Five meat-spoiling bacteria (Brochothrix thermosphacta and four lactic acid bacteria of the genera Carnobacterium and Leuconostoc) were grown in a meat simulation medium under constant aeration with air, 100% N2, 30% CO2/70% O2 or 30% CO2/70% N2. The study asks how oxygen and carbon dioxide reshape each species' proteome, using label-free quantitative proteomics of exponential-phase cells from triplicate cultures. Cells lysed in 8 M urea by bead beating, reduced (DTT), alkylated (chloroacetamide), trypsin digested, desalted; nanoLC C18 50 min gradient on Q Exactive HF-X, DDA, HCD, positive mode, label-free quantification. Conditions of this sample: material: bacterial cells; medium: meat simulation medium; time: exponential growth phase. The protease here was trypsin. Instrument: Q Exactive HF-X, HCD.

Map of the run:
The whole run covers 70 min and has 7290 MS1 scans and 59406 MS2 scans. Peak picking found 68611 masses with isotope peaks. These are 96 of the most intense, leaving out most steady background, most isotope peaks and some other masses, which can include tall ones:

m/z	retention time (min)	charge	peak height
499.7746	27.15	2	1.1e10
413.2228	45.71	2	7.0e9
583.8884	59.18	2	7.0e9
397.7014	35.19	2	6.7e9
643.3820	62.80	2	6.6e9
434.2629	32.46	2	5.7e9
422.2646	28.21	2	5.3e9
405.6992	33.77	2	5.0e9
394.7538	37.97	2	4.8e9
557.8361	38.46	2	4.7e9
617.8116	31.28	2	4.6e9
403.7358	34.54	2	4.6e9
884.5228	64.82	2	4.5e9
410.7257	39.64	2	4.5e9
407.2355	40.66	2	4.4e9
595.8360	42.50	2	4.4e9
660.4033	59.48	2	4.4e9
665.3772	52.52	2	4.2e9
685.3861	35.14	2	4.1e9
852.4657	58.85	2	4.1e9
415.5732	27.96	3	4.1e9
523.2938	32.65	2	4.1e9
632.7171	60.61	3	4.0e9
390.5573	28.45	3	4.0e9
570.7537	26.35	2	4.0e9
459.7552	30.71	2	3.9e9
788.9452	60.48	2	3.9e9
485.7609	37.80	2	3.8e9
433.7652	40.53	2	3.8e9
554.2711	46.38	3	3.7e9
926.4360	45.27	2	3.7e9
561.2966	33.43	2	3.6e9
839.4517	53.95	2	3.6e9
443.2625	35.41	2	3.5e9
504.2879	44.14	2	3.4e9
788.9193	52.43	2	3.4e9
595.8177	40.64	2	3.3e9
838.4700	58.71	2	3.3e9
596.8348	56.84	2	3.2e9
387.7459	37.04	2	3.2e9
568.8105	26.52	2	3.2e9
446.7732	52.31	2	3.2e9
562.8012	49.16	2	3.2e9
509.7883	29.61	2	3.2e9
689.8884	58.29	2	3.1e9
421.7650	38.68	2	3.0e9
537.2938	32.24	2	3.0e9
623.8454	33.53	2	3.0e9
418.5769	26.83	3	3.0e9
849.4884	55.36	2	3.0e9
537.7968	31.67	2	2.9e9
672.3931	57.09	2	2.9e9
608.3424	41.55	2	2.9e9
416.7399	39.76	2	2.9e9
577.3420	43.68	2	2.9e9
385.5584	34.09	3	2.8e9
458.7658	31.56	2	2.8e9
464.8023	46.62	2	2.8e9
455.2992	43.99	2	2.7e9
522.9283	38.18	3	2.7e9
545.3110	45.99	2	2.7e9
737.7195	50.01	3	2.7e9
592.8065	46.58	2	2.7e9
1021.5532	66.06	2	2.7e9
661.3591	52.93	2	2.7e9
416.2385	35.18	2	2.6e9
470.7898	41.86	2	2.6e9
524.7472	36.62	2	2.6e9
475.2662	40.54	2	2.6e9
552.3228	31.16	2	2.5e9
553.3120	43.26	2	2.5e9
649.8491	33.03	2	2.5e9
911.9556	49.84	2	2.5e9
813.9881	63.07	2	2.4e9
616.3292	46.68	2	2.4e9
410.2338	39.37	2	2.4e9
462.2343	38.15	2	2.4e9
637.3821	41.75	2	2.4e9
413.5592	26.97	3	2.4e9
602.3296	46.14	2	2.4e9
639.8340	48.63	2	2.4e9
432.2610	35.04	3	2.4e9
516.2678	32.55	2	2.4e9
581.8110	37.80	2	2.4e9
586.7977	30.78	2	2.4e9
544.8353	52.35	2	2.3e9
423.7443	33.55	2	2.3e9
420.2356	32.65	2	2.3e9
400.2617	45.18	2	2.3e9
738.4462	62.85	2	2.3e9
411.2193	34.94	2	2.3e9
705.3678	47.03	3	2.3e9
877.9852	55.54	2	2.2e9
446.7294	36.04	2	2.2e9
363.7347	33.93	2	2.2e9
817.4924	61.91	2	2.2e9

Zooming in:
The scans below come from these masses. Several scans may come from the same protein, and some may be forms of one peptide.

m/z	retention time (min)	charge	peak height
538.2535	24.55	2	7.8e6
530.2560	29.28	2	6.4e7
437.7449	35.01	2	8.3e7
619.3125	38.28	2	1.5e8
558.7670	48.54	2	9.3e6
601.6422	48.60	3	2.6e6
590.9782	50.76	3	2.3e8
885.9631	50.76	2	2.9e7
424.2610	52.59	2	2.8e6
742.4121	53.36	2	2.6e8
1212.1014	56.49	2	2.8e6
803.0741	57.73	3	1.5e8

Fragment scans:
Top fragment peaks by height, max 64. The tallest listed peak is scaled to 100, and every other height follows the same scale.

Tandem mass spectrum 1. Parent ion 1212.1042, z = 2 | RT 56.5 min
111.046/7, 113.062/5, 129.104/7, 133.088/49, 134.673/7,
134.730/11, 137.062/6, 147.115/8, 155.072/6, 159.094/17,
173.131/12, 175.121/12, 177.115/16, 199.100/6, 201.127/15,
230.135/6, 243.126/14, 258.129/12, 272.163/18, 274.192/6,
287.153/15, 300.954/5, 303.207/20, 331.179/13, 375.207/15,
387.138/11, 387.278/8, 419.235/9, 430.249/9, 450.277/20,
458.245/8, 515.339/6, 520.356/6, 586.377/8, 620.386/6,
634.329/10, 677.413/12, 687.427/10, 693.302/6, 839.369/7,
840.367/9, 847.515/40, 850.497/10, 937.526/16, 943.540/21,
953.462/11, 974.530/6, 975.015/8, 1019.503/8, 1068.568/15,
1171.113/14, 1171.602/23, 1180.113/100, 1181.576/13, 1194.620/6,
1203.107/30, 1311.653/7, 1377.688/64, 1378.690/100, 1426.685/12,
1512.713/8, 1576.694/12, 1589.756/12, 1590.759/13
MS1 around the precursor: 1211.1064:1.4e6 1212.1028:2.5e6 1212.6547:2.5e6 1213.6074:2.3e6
Top hit: EQM[+15.9949]APNVDRFEQDGLGGLFGVK, probability 60%; else something unlisted, probability 40%
Peak labels: 129.104 is y1-18 | 147.115 is y1 | 303.207 is y3 | 387.138 is b3-18 | 450.277 is y4 | 620.386 is y6 | 677.413 is y7 | 847.515 is y9 | 1203.107 is p-18^2 | 1576.694 is b13

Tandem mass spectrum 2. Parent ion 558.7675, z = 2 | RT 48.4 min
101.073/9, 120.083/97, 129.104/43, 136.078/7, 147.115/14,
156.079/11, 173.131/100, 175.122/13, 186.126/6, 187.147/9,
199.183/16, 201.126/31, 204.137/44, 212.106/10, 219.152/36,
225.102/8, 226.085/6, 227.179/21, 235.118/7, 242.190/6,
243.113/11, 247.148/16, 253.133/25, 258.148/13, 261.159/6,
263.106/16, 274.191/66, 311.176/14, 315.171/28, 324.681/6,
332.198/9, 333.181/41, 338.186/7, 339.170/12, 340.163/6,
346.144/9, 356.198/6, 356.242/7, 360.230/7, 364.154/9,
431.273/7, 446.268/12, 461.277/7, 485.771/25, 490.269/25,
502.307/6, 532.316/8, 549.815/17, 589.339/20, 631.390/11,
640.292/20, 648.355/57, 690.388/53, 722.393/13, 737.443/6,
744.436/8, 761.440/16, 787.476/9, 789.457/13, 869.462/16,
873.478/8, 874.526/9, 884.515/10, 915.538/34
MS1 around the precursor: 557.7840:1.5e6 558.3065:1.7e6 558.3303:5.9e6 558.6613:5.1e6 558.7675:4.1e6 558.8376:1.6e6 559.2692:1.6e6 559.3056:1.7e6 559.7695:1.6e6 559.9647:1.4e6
Top hit: FDTLGGWSPH, probability 80%; else something unlisted, probability 20%
Peak labels: 120.083 is imm(F) | 156.079 is y1 | 253.133 is y2 | 263.106 is b2 | 340.163 is y3 | 346.144 is b3-18 | 364.154 is b3 | 640.292 is y6

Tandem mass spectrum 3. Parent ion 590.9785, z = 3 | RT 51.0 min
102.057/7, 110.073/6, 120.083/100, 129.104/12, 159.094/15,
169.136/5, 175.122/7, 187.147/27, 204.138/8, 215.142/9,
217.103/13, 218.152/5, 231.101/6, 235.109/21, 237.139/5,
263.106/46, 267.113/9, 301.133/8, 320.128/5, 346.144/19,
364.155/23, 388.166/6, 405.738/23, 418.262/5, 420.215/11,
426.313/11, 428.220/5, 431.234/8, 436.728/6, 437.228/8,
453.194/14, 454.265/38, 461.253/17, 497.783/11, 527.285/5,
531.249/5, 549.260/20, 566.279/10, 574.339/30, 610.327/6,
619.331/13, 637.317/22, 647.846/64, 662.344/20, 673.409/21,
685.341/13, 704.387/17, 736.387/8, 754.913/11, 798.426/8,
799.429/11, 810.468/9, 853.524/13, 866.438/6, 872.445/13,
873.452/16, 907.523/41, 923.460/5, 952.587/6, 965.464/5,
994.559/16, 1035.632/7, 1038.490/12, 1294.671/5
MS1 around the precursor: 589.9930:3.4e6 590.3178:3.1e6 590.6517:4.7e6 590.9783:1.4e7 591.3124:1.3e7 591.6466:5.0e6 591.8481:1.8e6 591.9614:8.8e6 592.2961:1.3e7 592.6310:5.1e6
Top hit: FDTLGGWSPHVLSAQR, probability 99%
Peak labels: 110.073 is imm(H) | 120.083 is imm(F) | 159.094 is imm(W) | 175.122 is y1 | 187.147 is internal TL-28 | 215.142 is internal TL | 235.109 is a2 | 237.139 is internal HV | 263.106 is b2 | 301.133 is internal GGW | 346.144 is b3-18 | 364.155 is b3 | 388.166 is internal GGWS | 405.738 is y7^2 | 454.265 is y8^2 | 461.253 is y4 | 497.783 is y9^2 | 574.339 is y5 | 610.327 is y11-18^2 | 619.331 is y11^2 | 647.846 is y12^2 | 673.409 is y6 | 704.387 is y13^2 | 754.913 is y14^2 | 810.468 is y7 | 907.523 is y8 | 994.559 is y9 | 1294.671 is y12

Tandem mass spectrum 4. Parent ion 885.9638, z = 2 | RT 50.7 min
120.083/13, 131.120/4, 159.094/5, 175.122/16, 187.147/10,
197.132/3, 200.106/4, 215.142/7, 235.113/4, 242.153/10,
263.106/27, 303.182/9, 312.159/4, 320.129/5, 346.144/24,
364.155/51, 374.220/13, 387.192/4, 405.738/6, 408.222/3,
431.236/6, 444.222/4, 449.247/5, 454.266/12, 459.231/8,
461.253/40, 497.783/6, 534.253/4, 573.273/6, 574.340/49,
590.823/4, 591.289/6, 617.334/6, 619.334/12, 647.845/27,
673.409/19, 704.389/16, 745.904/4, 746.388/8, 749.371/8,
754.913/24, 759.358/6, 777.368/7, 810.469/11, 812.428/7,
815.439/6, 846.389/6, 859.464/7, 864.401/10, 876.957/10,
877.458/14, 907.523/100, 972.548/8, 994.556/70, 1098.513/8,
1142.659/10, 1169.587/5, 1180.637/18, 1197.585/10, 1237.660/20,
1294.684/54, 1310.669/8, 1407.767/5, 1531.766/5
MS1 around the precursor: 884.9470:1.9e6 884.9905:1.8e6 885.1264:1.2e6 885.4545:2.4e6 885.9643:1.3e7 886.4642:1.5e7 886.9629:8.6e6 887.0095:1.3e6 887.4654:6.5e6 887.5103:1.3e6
Same neutral mass as scan 3, at another charge and at about the same time. Recurring here: scan 3's y8^2, y9, y9^2, y11^2, y12, y12^2, y13^2 and y14^2.
Top hit: FDTLGGWSPHVLSAQR, probability 99%
Peak labels: 120.083 is imm(F) | 159.094 is imm(W) | 175.122 is y1 | 187.147 is internal TL-28 | 197.132 is internal TL-18 | 200.106 is internal AQ | 215.142 is internal TL | 235.113 is a2 | 263.106 is b2 | 303.182 is y2 | 346.144 is b3-18 | 364.155 is b3 | 374.220 is y3 | 387.192 is internal DTLG | 444.222 is y4-17 | 454.266 is y8^2 | 459.231 is b4-18 | 461.253 is y4 | 497.783 is y9^2 | 573.273 is b6-18 | 574.340 is y5 | 590.823 is y10^2 | 591.289 is b6 | 619.334 is y11^2 | 647.845 is y12^2 | 673.409 is y6 | 704.389 is y13^2 | 745.904 is y14-18^2 | 749.371 is a7 | 754.913 is y14^2 | 759.358 is b7-18 | 777.368 is b7 | 810.469 is y7 | 812.428 is y15^2 | 846.389 is b8-18 | 864.401 is b8 | 876.957 is p-18^2 | 877.458 is p-18^2 isotope | 907.523 is y8 | 994.556 is y9 | 1098.513 is b10 | 1169.587 is a11 | 1180.637 is y10 | 1197.585 is b11 | 1237.660 is y11 | 1294.684 is y12 | 1310.669 is b12 | 1407.767 is y13
Further peaks fit a co-eluting peptide: LQANDC[+57.0215]VLLEGDLGAGK (2+), giving 242.153 is b2 | 617.334 is y7 | 859.464 is y9 | 972.548 is y10 | 1531.766 is y15

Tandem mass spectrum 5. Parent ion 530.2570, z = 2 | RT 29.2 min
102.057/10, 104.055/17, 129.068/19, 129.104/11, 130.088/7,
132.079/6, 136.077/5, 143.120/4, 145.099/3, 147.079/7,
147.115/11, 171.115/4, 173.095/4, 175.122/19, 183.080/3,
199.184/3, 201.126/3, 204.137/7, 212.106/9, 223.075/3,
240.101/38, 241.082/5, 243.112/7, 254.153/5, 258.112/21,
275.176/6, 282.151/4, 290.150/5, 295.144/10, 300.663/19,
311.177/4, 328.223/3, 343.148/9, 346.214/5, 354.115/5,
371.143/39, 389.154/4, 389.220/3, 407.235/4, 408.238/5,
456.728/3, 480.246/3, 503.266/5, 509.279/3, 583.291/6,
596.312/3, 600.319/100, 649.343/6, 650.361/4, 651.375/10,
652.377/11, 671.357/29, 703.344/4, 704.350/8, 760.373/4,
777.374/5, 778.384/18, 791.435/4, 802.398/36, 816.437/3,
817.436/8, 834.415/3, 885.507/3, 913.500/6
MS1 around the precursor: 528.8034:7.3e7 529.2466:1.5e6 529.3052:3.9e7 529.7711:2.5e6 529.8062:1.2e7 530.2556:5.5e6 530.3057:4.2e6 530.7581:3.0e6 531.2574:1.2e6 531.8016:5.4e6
Top hit: EQMAPNVDR, probability 99%
Peak labels: 102.057 is a1 | 104.055 is imm(M) | 175.122 is y1 | 212.106 is internal PN | 240.101 is b2-18 | 241.082 is b2-17 | 258.112 is b2 | 290.150 is y2 | 300.663 is y5^2 | 311.177 is internal PNV | 371.143 is b3-18 | 389.154 is b3 | 389.220 is y3 | 456.728 is y8-18^2 | 503.266 is y4 | 583.291 is y5-17 | 600.319 is y5 | 671.357 is y6 | 802.398 is y7

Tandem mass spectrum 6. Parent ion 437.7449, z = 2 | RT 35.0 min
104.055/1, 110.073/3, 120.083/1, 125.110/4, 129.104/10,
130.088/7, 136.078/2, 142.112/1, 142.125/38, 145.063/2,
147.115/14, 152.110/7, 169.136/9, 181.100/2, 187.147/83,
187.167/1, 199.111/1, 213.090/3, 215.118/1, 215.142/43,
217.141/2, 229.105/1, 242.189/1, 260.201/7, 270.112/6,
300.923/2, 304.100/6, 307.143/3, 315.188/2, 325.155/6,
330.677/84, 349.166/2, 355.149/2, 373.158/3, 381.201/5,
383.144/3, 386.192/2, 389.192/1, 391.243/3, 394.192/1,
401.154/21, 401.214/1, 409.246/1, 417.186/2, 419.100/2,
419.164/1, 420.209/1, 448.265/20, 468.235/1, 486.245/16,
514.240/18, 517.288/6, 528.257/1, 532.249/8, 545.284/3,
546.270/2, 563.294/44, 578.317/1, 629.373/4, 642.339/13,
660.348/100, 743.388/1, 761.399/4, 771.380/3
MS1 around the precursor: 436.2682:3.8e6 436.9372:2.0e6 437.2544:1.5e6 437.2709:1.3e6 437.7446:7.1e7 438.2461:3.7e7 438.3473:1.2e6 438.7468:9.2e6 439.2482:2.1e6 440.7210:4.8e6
Top hit: ITPN[+0.9840]GMIK, probability 99%
Peak labels: 104.055 is imm(M) | 129.104 is y1-18 | 130.088 is y1-17 | 147.115 is y1 | 181.100 is internal TP-18 | 187.147 is a2 | 199.111 is internal TP | 213.090 is internal PN[+0.9840] | 215.142 is b2 | 242.189 is y2-18 | 260.201 is y2 | 270.112 is internal PN[+0.9840]G | 304.100 is internal N[+0.9840]GM | 330.677 is y6^2 | 381.201 is y7^2 | 391.243 is y3 | 401.154 is internal PN[+0.9840]GM | 417.186 is internal N[+0.9840]GMI | 448.265 is y4 | 514.240 is internal PN[+0.9840]GMI | 546.270 is y5-17 | 563.294 is y5 | 660.348 is y6 | 743.388 is y7-18 | 761.399 is y7

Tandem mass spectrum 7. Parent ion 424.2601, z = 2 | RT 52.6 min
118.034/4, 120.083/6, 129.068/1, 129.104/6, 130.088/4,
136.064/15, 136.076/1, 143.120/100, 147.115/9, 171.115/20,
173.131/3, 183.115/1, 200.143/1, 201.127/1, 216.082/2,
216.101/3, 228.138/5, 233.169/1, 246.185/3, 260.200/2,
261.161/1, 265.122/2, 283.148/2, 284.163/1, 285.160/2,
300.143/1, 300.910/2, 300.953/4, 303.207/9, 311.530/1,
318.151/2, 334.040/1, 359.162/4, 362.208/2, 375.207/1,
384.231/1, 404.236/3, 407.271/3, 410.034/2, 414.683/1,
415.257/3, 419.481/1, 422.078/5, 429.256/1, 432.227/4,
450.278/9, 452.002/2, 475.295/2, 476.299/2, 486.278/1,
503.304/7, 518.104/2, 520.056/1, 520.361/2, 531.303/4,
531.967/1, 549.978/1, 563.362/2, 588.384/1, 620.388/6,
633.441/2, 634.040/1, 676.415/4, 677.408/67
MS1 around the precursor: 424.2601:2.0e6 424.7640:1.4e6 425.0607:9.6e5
Top hit: GLGGLFGVK, probability 99%
Peak labels: 120.083 is imm(F) | 129.104 is y1-18 | 130.088 is y1-17 | 143.120 is a2 | 147.115 is y1 | 171.115 is b2 | 200.143 is a3 | 228.138 is b3 | 233.169 is internal LF-28 | 246.185 is y2 | 261.161 is internal LF | 285.160 is b4 | 303.207 is y3 | 375.207 is internal GGLF | 415.257 is p-18^2 | 450.278 is y4 | 563.362 is y5 | 620.388 is y6 | 677.408 is y7

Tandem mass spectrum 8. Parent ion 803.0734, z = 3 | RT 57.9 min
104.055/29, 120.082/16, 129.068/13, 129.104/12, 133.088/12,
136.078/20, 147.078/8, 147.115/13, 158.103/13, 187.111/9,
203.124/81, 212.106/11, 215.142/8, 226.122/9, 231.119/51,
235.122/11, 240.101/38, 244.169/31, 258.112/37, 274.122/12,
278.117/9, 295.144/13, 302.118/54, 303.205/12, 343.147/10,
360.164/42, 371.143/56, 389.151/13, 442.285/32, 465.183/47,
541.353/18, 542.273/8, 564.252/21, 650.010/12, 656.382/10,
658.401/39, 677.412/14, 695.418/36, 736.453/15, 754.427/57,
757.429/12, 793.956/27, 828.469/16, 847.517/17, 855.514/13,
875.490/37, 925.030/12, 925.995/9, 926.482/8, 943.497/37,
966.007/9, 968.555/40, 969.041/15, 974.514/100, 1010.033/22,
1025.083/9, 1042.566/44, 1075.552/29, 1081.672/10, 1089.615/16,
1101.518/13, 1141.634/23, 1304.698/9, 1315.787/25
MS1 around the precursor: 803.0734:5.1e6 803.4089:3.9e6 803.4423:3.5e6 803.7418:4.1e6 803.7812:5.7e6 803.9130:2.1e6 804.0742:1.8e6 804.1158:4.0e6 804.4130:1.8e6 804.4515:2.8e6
Compared with scan 5, this peptide measures about 1347.70 Da heavier. The peaks in common include that scan's b2 and b3. Shifted by that mass, divided by the ion's charge: scan 5's y5^2 to 974.514 (y18^2 here).
Top hit: EQMAPNVDRFEQDGLGGLFGVK, probability 90%
Peak labels: 104.055 is imm(M) | 120.082 is imm(F) | 129.104 is y1-18 | 147.115 is y1 | 240.101 is b2-18 | 258.112 is b2 | 303.205 is y3 | 371.143 is b3-18 | 389.151 is b3 | 677.412 is y7 | 847.517 is y9 | 966.007 is y18-17^2 | 974.514 is y18^2 | 1010.033 is y19^2 | 1075.552 is y20^2
Further peaks fit a co-eluting peptide: DWYVVDATDVPLGR (2+), giving 302.118 is b2 | 442.285 is y4 | 465.183 is b3 | 541.353 is y5 | 564.252 is b4 | 656.382 is y6 | 757.429 is y7 | 828.469 is y8 | 943.497 is y9 | 1042.566 is y10 | 1141.634 is y11 | 1304.698 is y12

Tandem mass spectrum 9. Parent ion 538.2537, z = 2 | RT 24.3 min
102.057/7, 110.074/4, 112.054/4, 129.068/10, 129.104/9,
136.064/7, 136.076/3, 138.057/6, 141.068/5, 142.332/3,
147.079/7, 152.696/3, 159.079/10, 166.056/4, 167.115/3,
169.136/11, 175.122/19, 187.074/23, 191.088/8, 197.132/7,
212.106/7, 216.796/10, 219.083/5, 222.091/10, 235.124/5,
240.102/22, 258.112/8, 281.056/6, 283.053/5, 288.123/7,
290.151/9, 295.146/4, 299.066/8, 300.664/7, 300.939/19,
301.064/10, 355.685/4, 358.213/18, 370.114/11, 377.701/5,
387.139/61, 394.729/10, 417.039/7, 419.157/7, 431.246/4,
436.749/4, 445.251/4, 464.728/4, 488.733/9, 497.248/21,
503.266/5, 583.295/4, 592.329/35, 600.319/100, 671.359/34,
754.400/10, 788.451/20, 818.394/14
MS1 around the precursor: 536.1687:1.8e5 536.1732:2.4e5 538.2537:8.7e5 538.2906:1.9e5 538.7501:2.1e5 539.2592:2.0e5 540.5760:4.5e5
Relative to scan 5, this peptide measures about 15.99 Da heavier. Recurring here: scan 5's b2, y1, y2, y4, y5, y5^2 and y6. Shifted by that mass: that scan's y7 to 818.394.
Top hit: EQM[+15.9949]APNVDR, probability 99%
Peak labels: 102.057 is a1 | 175.122 is y1 | 191.088 is internal M[+15.9949]A-28 | 212.106 is internal PN | 219.083 is internal M[+15.9949]A | 240.102 is b2-18 | 258.112 is b2 | 290.151 is y2 | 300.664 is y5^2 | 387.139 is b3-18 | 464.728 is y8-18^2 | 503.266 is y4 | 583.295 is y5-17 | 600.319 is y5 | 671.359 is y6 | 754.400 is y7-64 | 818.394 is y7

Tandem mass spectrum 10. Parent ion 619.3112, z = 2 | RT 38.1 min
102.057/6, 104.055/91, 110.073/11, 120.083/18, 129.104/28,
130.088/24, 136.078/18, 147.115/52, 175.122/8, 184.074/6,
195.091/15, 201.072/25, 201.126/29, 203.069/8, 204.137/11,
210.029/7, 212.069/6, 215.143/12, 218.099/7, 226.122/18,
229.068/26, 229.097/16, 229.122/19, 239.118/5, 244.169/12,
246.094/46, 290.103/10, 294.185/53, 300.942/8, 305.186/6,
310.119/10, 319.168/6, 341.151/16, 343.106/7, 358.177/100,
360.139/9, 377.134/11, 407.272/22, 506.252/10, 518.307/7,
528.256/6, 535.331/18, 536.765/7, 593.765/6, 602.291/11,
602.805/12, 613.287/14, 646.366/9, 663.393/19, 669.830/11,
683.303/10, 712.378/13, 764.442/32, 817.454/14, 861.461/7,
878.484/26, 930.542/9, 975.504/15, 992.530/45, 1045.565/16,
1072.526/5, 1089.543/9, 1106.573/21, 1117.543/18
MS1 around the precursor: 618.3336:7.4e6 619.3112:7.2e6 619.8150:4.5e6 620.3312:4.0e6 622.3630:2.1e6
Top hit: MNNNTQQLFK, probability 99%
Peak labels: 104.055 is imm(M) | 120.083 is imm(F) | 129.104 is y1-18 | 130.088 is y1-17 | 147.115 is y1 | 218.099 is a2 | 229.068 is b2-17 | 229.097 is internal NN | 246.094 is b2 | 294.185 is y2 | 358.177 is internal TQQ | 360.139 is b3 | 407.272 is y3 | 518.307 is y4-17 | 535.331 is y4 | 646.366 is y5-17 | 663.393 is y5 | 764.442 is y6 | 861.461 is y7-17 | 878.484 is y7 | 975.504 is y8-17 | 992.530 is y8 | 1089.543 is y9-17 | 1106.573 is y9

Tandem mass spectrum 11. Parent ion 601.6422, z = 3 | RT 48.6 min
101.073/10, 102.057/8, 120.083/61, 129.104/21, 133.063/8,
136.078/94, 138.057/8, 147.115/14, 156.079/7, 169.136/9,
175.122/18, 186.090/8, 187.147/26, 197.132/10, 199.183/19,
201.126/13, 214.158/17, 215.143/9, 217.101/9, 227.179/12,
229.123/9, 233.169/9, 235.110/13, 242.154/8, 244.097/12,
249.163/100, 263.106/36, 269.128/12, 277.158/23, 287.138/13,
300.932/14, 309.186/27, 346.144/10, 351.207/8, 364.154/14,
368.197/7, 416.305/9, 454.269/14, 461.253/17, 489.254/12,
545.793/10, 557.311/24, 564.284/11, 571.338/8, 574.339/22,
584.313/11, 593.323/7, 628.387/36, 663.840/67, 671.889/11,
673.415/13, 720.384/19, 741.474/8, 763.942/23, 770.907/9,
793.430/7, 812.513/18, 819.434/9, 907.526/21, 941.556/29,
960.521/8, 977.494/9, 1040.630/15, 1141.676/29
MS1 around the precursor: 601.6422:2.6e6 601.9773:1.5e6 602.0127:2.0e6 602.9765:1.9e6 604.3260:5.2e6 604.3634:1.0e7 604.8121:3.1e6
Top hit: FDTLGGW[+31.9898]SPHVLSAQR, probability 35%; else something unlisted, probability 65%
Peak labels: 101.073 is imm(Q) | 120.083 is imm(F) | 175.122 is y1 | 235.110 is a2 | 263.106 is b2 | 269.128 is internal SAQ-18 | 287.138 is internal SAQ | 346.144 is b3-18 | 364.154 is b3 | 454.269 is y8^2 | 461.253 is y4 | 557.311 is y5-17 | 574.339 is y5 | 663.840 is y12^2 | 673.415 is y6 | 720.384 is y13^2 | 770.907 is y14^2 | 907.526 is y8

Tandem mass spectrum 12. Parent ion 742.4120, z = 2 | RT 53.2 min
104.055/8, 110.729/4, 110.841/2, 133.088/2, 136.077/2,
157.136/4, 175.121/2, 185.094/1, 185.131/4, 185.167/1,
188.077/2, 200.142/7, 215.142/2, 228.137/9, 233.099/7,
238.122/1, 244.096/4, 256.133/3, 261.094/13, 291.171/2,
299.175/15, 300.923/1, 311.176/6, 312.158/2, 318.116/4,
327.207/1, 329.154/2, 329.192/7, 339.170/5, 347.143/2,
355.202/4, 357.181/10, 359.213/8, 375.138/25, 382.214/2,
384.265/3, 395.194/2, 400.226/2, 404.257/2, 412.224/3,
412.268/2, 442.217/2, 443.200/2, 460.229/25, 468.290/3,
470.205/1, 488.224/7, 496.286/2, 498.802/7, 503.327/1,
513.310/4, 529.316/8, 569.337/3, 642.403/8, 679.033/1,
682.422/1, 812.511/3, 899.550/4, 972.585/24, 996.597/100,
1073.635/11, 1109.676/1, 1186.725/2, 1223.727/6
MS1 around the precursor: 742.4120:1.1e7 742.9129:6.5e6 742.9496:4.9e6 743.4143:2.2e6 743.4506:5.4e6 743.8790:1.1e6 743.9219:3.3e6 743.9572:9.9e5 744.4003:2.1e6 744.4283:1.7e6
Top hit: MEGGIPSAVIGLPSR, probability 99%
Peak labels: 104.055 is imm(M) | 175.121 is y1 | 185.094 is internal PS | 228.137 is internal GGI | 233.099 is a2 | 238.122 is internal PSA-18 | 244.096 is internal EGG | 256.133 is internal PSA | 261.094 is b2 | 318.116 is b3 | 347.143 is a4 | 355.202 is internal GIPS | 357.181 is internal EGGI | 375.138 is b4 | 460.229 is a5 | 468.290 is internal PSAVI | 488.224 is b5 | 498.802 is y10^2 | 529.316 is y5 | 642.403 is y6 | 812.511 is y8 | 899.550 is y9 | 996.597 is y10 | 1109.676 is y11 | 1223.727 is y13

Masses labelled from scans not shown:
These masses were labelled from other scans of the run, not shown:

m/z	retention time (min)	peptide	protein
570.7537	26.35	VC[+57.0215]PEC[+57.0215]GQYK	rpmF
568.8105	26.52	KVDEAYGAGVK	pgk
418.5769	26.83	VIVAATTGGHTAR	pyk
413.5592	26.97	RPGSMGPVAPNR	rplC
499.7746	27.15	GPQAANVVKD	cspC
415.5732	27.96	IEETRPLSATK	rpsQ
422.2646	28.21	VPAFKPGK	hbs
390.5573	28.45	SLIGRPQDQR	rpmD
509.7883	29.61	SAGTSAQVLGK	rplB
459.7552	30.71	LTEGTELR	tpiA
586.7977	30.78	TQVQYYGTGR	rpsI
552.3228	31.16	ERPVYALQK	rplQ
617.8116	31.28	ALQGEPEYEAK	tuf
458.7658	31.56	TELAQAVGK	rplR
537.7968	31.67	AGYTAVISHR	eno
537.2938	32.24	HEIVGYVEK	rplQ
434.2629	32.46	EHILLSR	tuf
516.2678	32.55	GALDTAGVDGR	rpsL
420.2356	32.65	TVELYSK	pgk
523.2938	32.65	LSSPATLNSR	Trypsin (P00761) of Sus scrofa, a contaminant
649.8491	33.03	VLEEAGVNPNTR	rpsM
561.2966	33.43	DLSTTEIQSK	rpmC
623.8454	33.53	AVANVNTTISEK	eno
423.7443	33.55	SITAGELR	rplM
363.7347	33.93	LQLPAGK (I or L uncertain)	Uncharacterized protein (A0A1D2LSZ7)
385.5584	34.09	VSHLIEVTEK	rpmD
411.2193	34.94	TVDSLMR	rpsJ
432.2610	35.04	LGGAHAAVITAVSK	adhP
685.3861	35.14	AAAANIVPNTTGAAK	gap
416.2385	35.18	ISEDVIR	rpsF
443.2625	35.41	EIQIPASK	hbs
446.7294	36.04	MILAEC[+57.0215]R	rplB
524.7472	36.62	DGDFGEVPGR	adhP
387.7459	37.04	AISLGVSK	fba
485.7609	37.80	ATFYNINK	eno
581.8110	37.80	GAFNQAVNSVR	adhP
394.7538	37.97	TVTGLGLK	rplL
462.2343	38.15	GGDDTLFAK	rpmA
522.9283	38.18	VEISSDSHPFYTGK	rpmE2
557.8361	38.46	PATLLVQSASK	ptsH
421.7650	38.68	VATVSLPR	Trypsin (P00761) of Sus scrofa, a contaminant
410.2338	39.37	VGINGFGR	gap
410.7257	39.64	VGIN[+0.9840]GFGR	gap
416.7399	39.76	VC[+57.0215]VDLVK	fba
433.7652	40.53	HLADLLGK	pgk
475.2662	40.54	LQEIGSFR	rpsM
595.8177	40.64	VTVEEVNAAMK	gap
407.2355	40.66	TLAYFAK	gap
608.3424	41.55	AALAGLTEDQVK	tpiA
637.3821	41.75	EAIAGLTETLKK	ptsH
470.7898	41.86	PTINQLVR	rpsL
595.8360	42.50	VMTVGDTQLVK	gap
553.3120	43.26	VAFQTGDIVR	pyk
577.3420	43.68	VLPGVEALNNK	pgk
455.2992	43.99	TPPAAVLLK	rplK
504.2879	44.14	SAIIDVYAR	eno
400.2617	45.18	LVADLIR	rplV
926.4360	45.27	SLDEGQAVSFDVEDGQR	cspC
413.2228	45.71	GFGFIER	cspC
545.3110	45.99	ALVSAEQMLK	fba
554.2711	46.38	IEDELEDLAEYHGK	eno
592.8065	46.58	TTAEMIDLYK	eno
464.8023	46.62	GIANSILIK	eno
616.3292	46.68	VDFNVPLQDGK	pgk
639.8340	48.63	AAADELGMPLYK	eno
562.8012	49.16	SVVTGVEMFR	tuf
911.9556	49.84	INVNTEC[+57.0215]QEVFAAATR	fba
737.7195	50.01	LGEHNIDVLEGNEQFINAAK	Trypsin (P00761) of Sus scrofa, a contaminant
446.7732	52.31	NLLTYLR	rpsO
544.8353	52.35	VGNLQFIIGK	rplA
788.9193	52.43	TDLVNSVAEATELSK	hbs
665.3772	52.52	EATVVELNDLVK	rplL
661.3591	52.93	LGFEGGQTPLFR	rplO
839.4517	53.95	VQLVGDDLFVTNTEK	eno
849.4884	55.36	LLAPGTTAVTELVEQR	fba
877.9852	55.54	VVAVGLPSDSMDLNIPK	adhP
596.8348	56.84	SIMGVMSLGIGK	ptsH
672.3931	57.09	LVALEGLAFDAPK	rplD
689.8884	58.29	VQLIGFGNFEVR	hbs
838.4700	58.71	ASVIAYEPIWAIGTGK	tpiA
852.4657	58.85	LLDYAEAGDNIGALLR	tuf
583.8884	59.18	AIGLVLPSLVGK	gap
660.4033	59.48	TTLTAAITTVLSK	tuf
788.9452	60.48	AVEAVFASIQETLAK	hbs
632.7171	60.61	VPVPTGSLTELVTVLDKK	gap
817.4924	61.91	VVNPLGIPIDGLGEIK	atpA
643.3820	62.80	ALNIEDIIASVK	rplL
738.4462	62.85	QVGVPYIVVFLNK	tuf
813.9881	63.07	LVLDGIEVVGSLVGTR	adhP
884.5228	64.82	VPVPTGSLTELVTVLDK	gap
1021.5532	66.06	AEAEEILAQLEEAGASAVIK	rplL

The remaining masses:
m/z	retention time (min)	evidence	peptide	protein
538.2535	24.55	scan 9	EQM[+15.9949]APNVDR	Peptidase M28 (A0A1D2K8P4)
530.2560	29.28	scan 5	EQMAPNVDR	Peptidase M28 (A0A1D2K8P4)
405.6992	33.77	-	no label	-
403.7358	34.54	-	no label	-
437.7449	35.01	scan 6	ITPN[+0.9840]GMIK	Peptidase M28 (A0A1D2K8P4)
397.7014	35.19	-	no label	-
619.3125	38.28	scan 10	MNNNTQQLFK	Peptidase M28 (A0A1D2K8P4)
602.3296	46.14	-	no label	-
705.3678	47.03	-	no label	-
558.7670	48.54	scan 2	FDTLGGWSPH (uncertain)	Peptidase M28 (A0A1D2K8P4), if the peptide is right
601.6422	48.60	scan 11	FDTLGGW[+31.9898]SPHVLSAQR (only a guess)	Peptidase M28 (A0A1D2K8P4), if the peptide is right
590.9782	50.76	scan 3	FDTLGGWSPHVLSAQR	Peptidase M28 (A0A1D2K8P4)
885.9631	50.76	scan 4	FDTLGGWSPHVLSAQR	Peptidase M28 (A0A1D2K8P4)
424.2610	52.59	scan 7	GLGGLFGVK	Peptidase M28 (A0A1D2K8P4)
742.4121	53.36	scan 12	MEGGIPSAVIGLPSR	Peptidase M28 (A0A1D2K8P4)
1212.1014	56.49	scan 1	EQM[+15.9949]APNVDRFEQDGLGGLFGVK (uncertain)	Peptidase M28 (A0A1D2K8P4), if the peptide is right
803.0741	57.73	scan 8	EQMAPNVDRFEQDGLGGLFGVK	Peptidase M28 (A0A1D2K8P4)

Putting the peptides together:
- Scans 3, 4, 5, 6, 7, 8, 9, 10 and 12: 7 peptides of Peptidase M28 (CNY62_08980, A0A1D2K8P4). These scans cover residues 1-10, 31-52, 76-99 and 303-317 of its 357 residues. Scans 1, 2 and 11 may belong here too.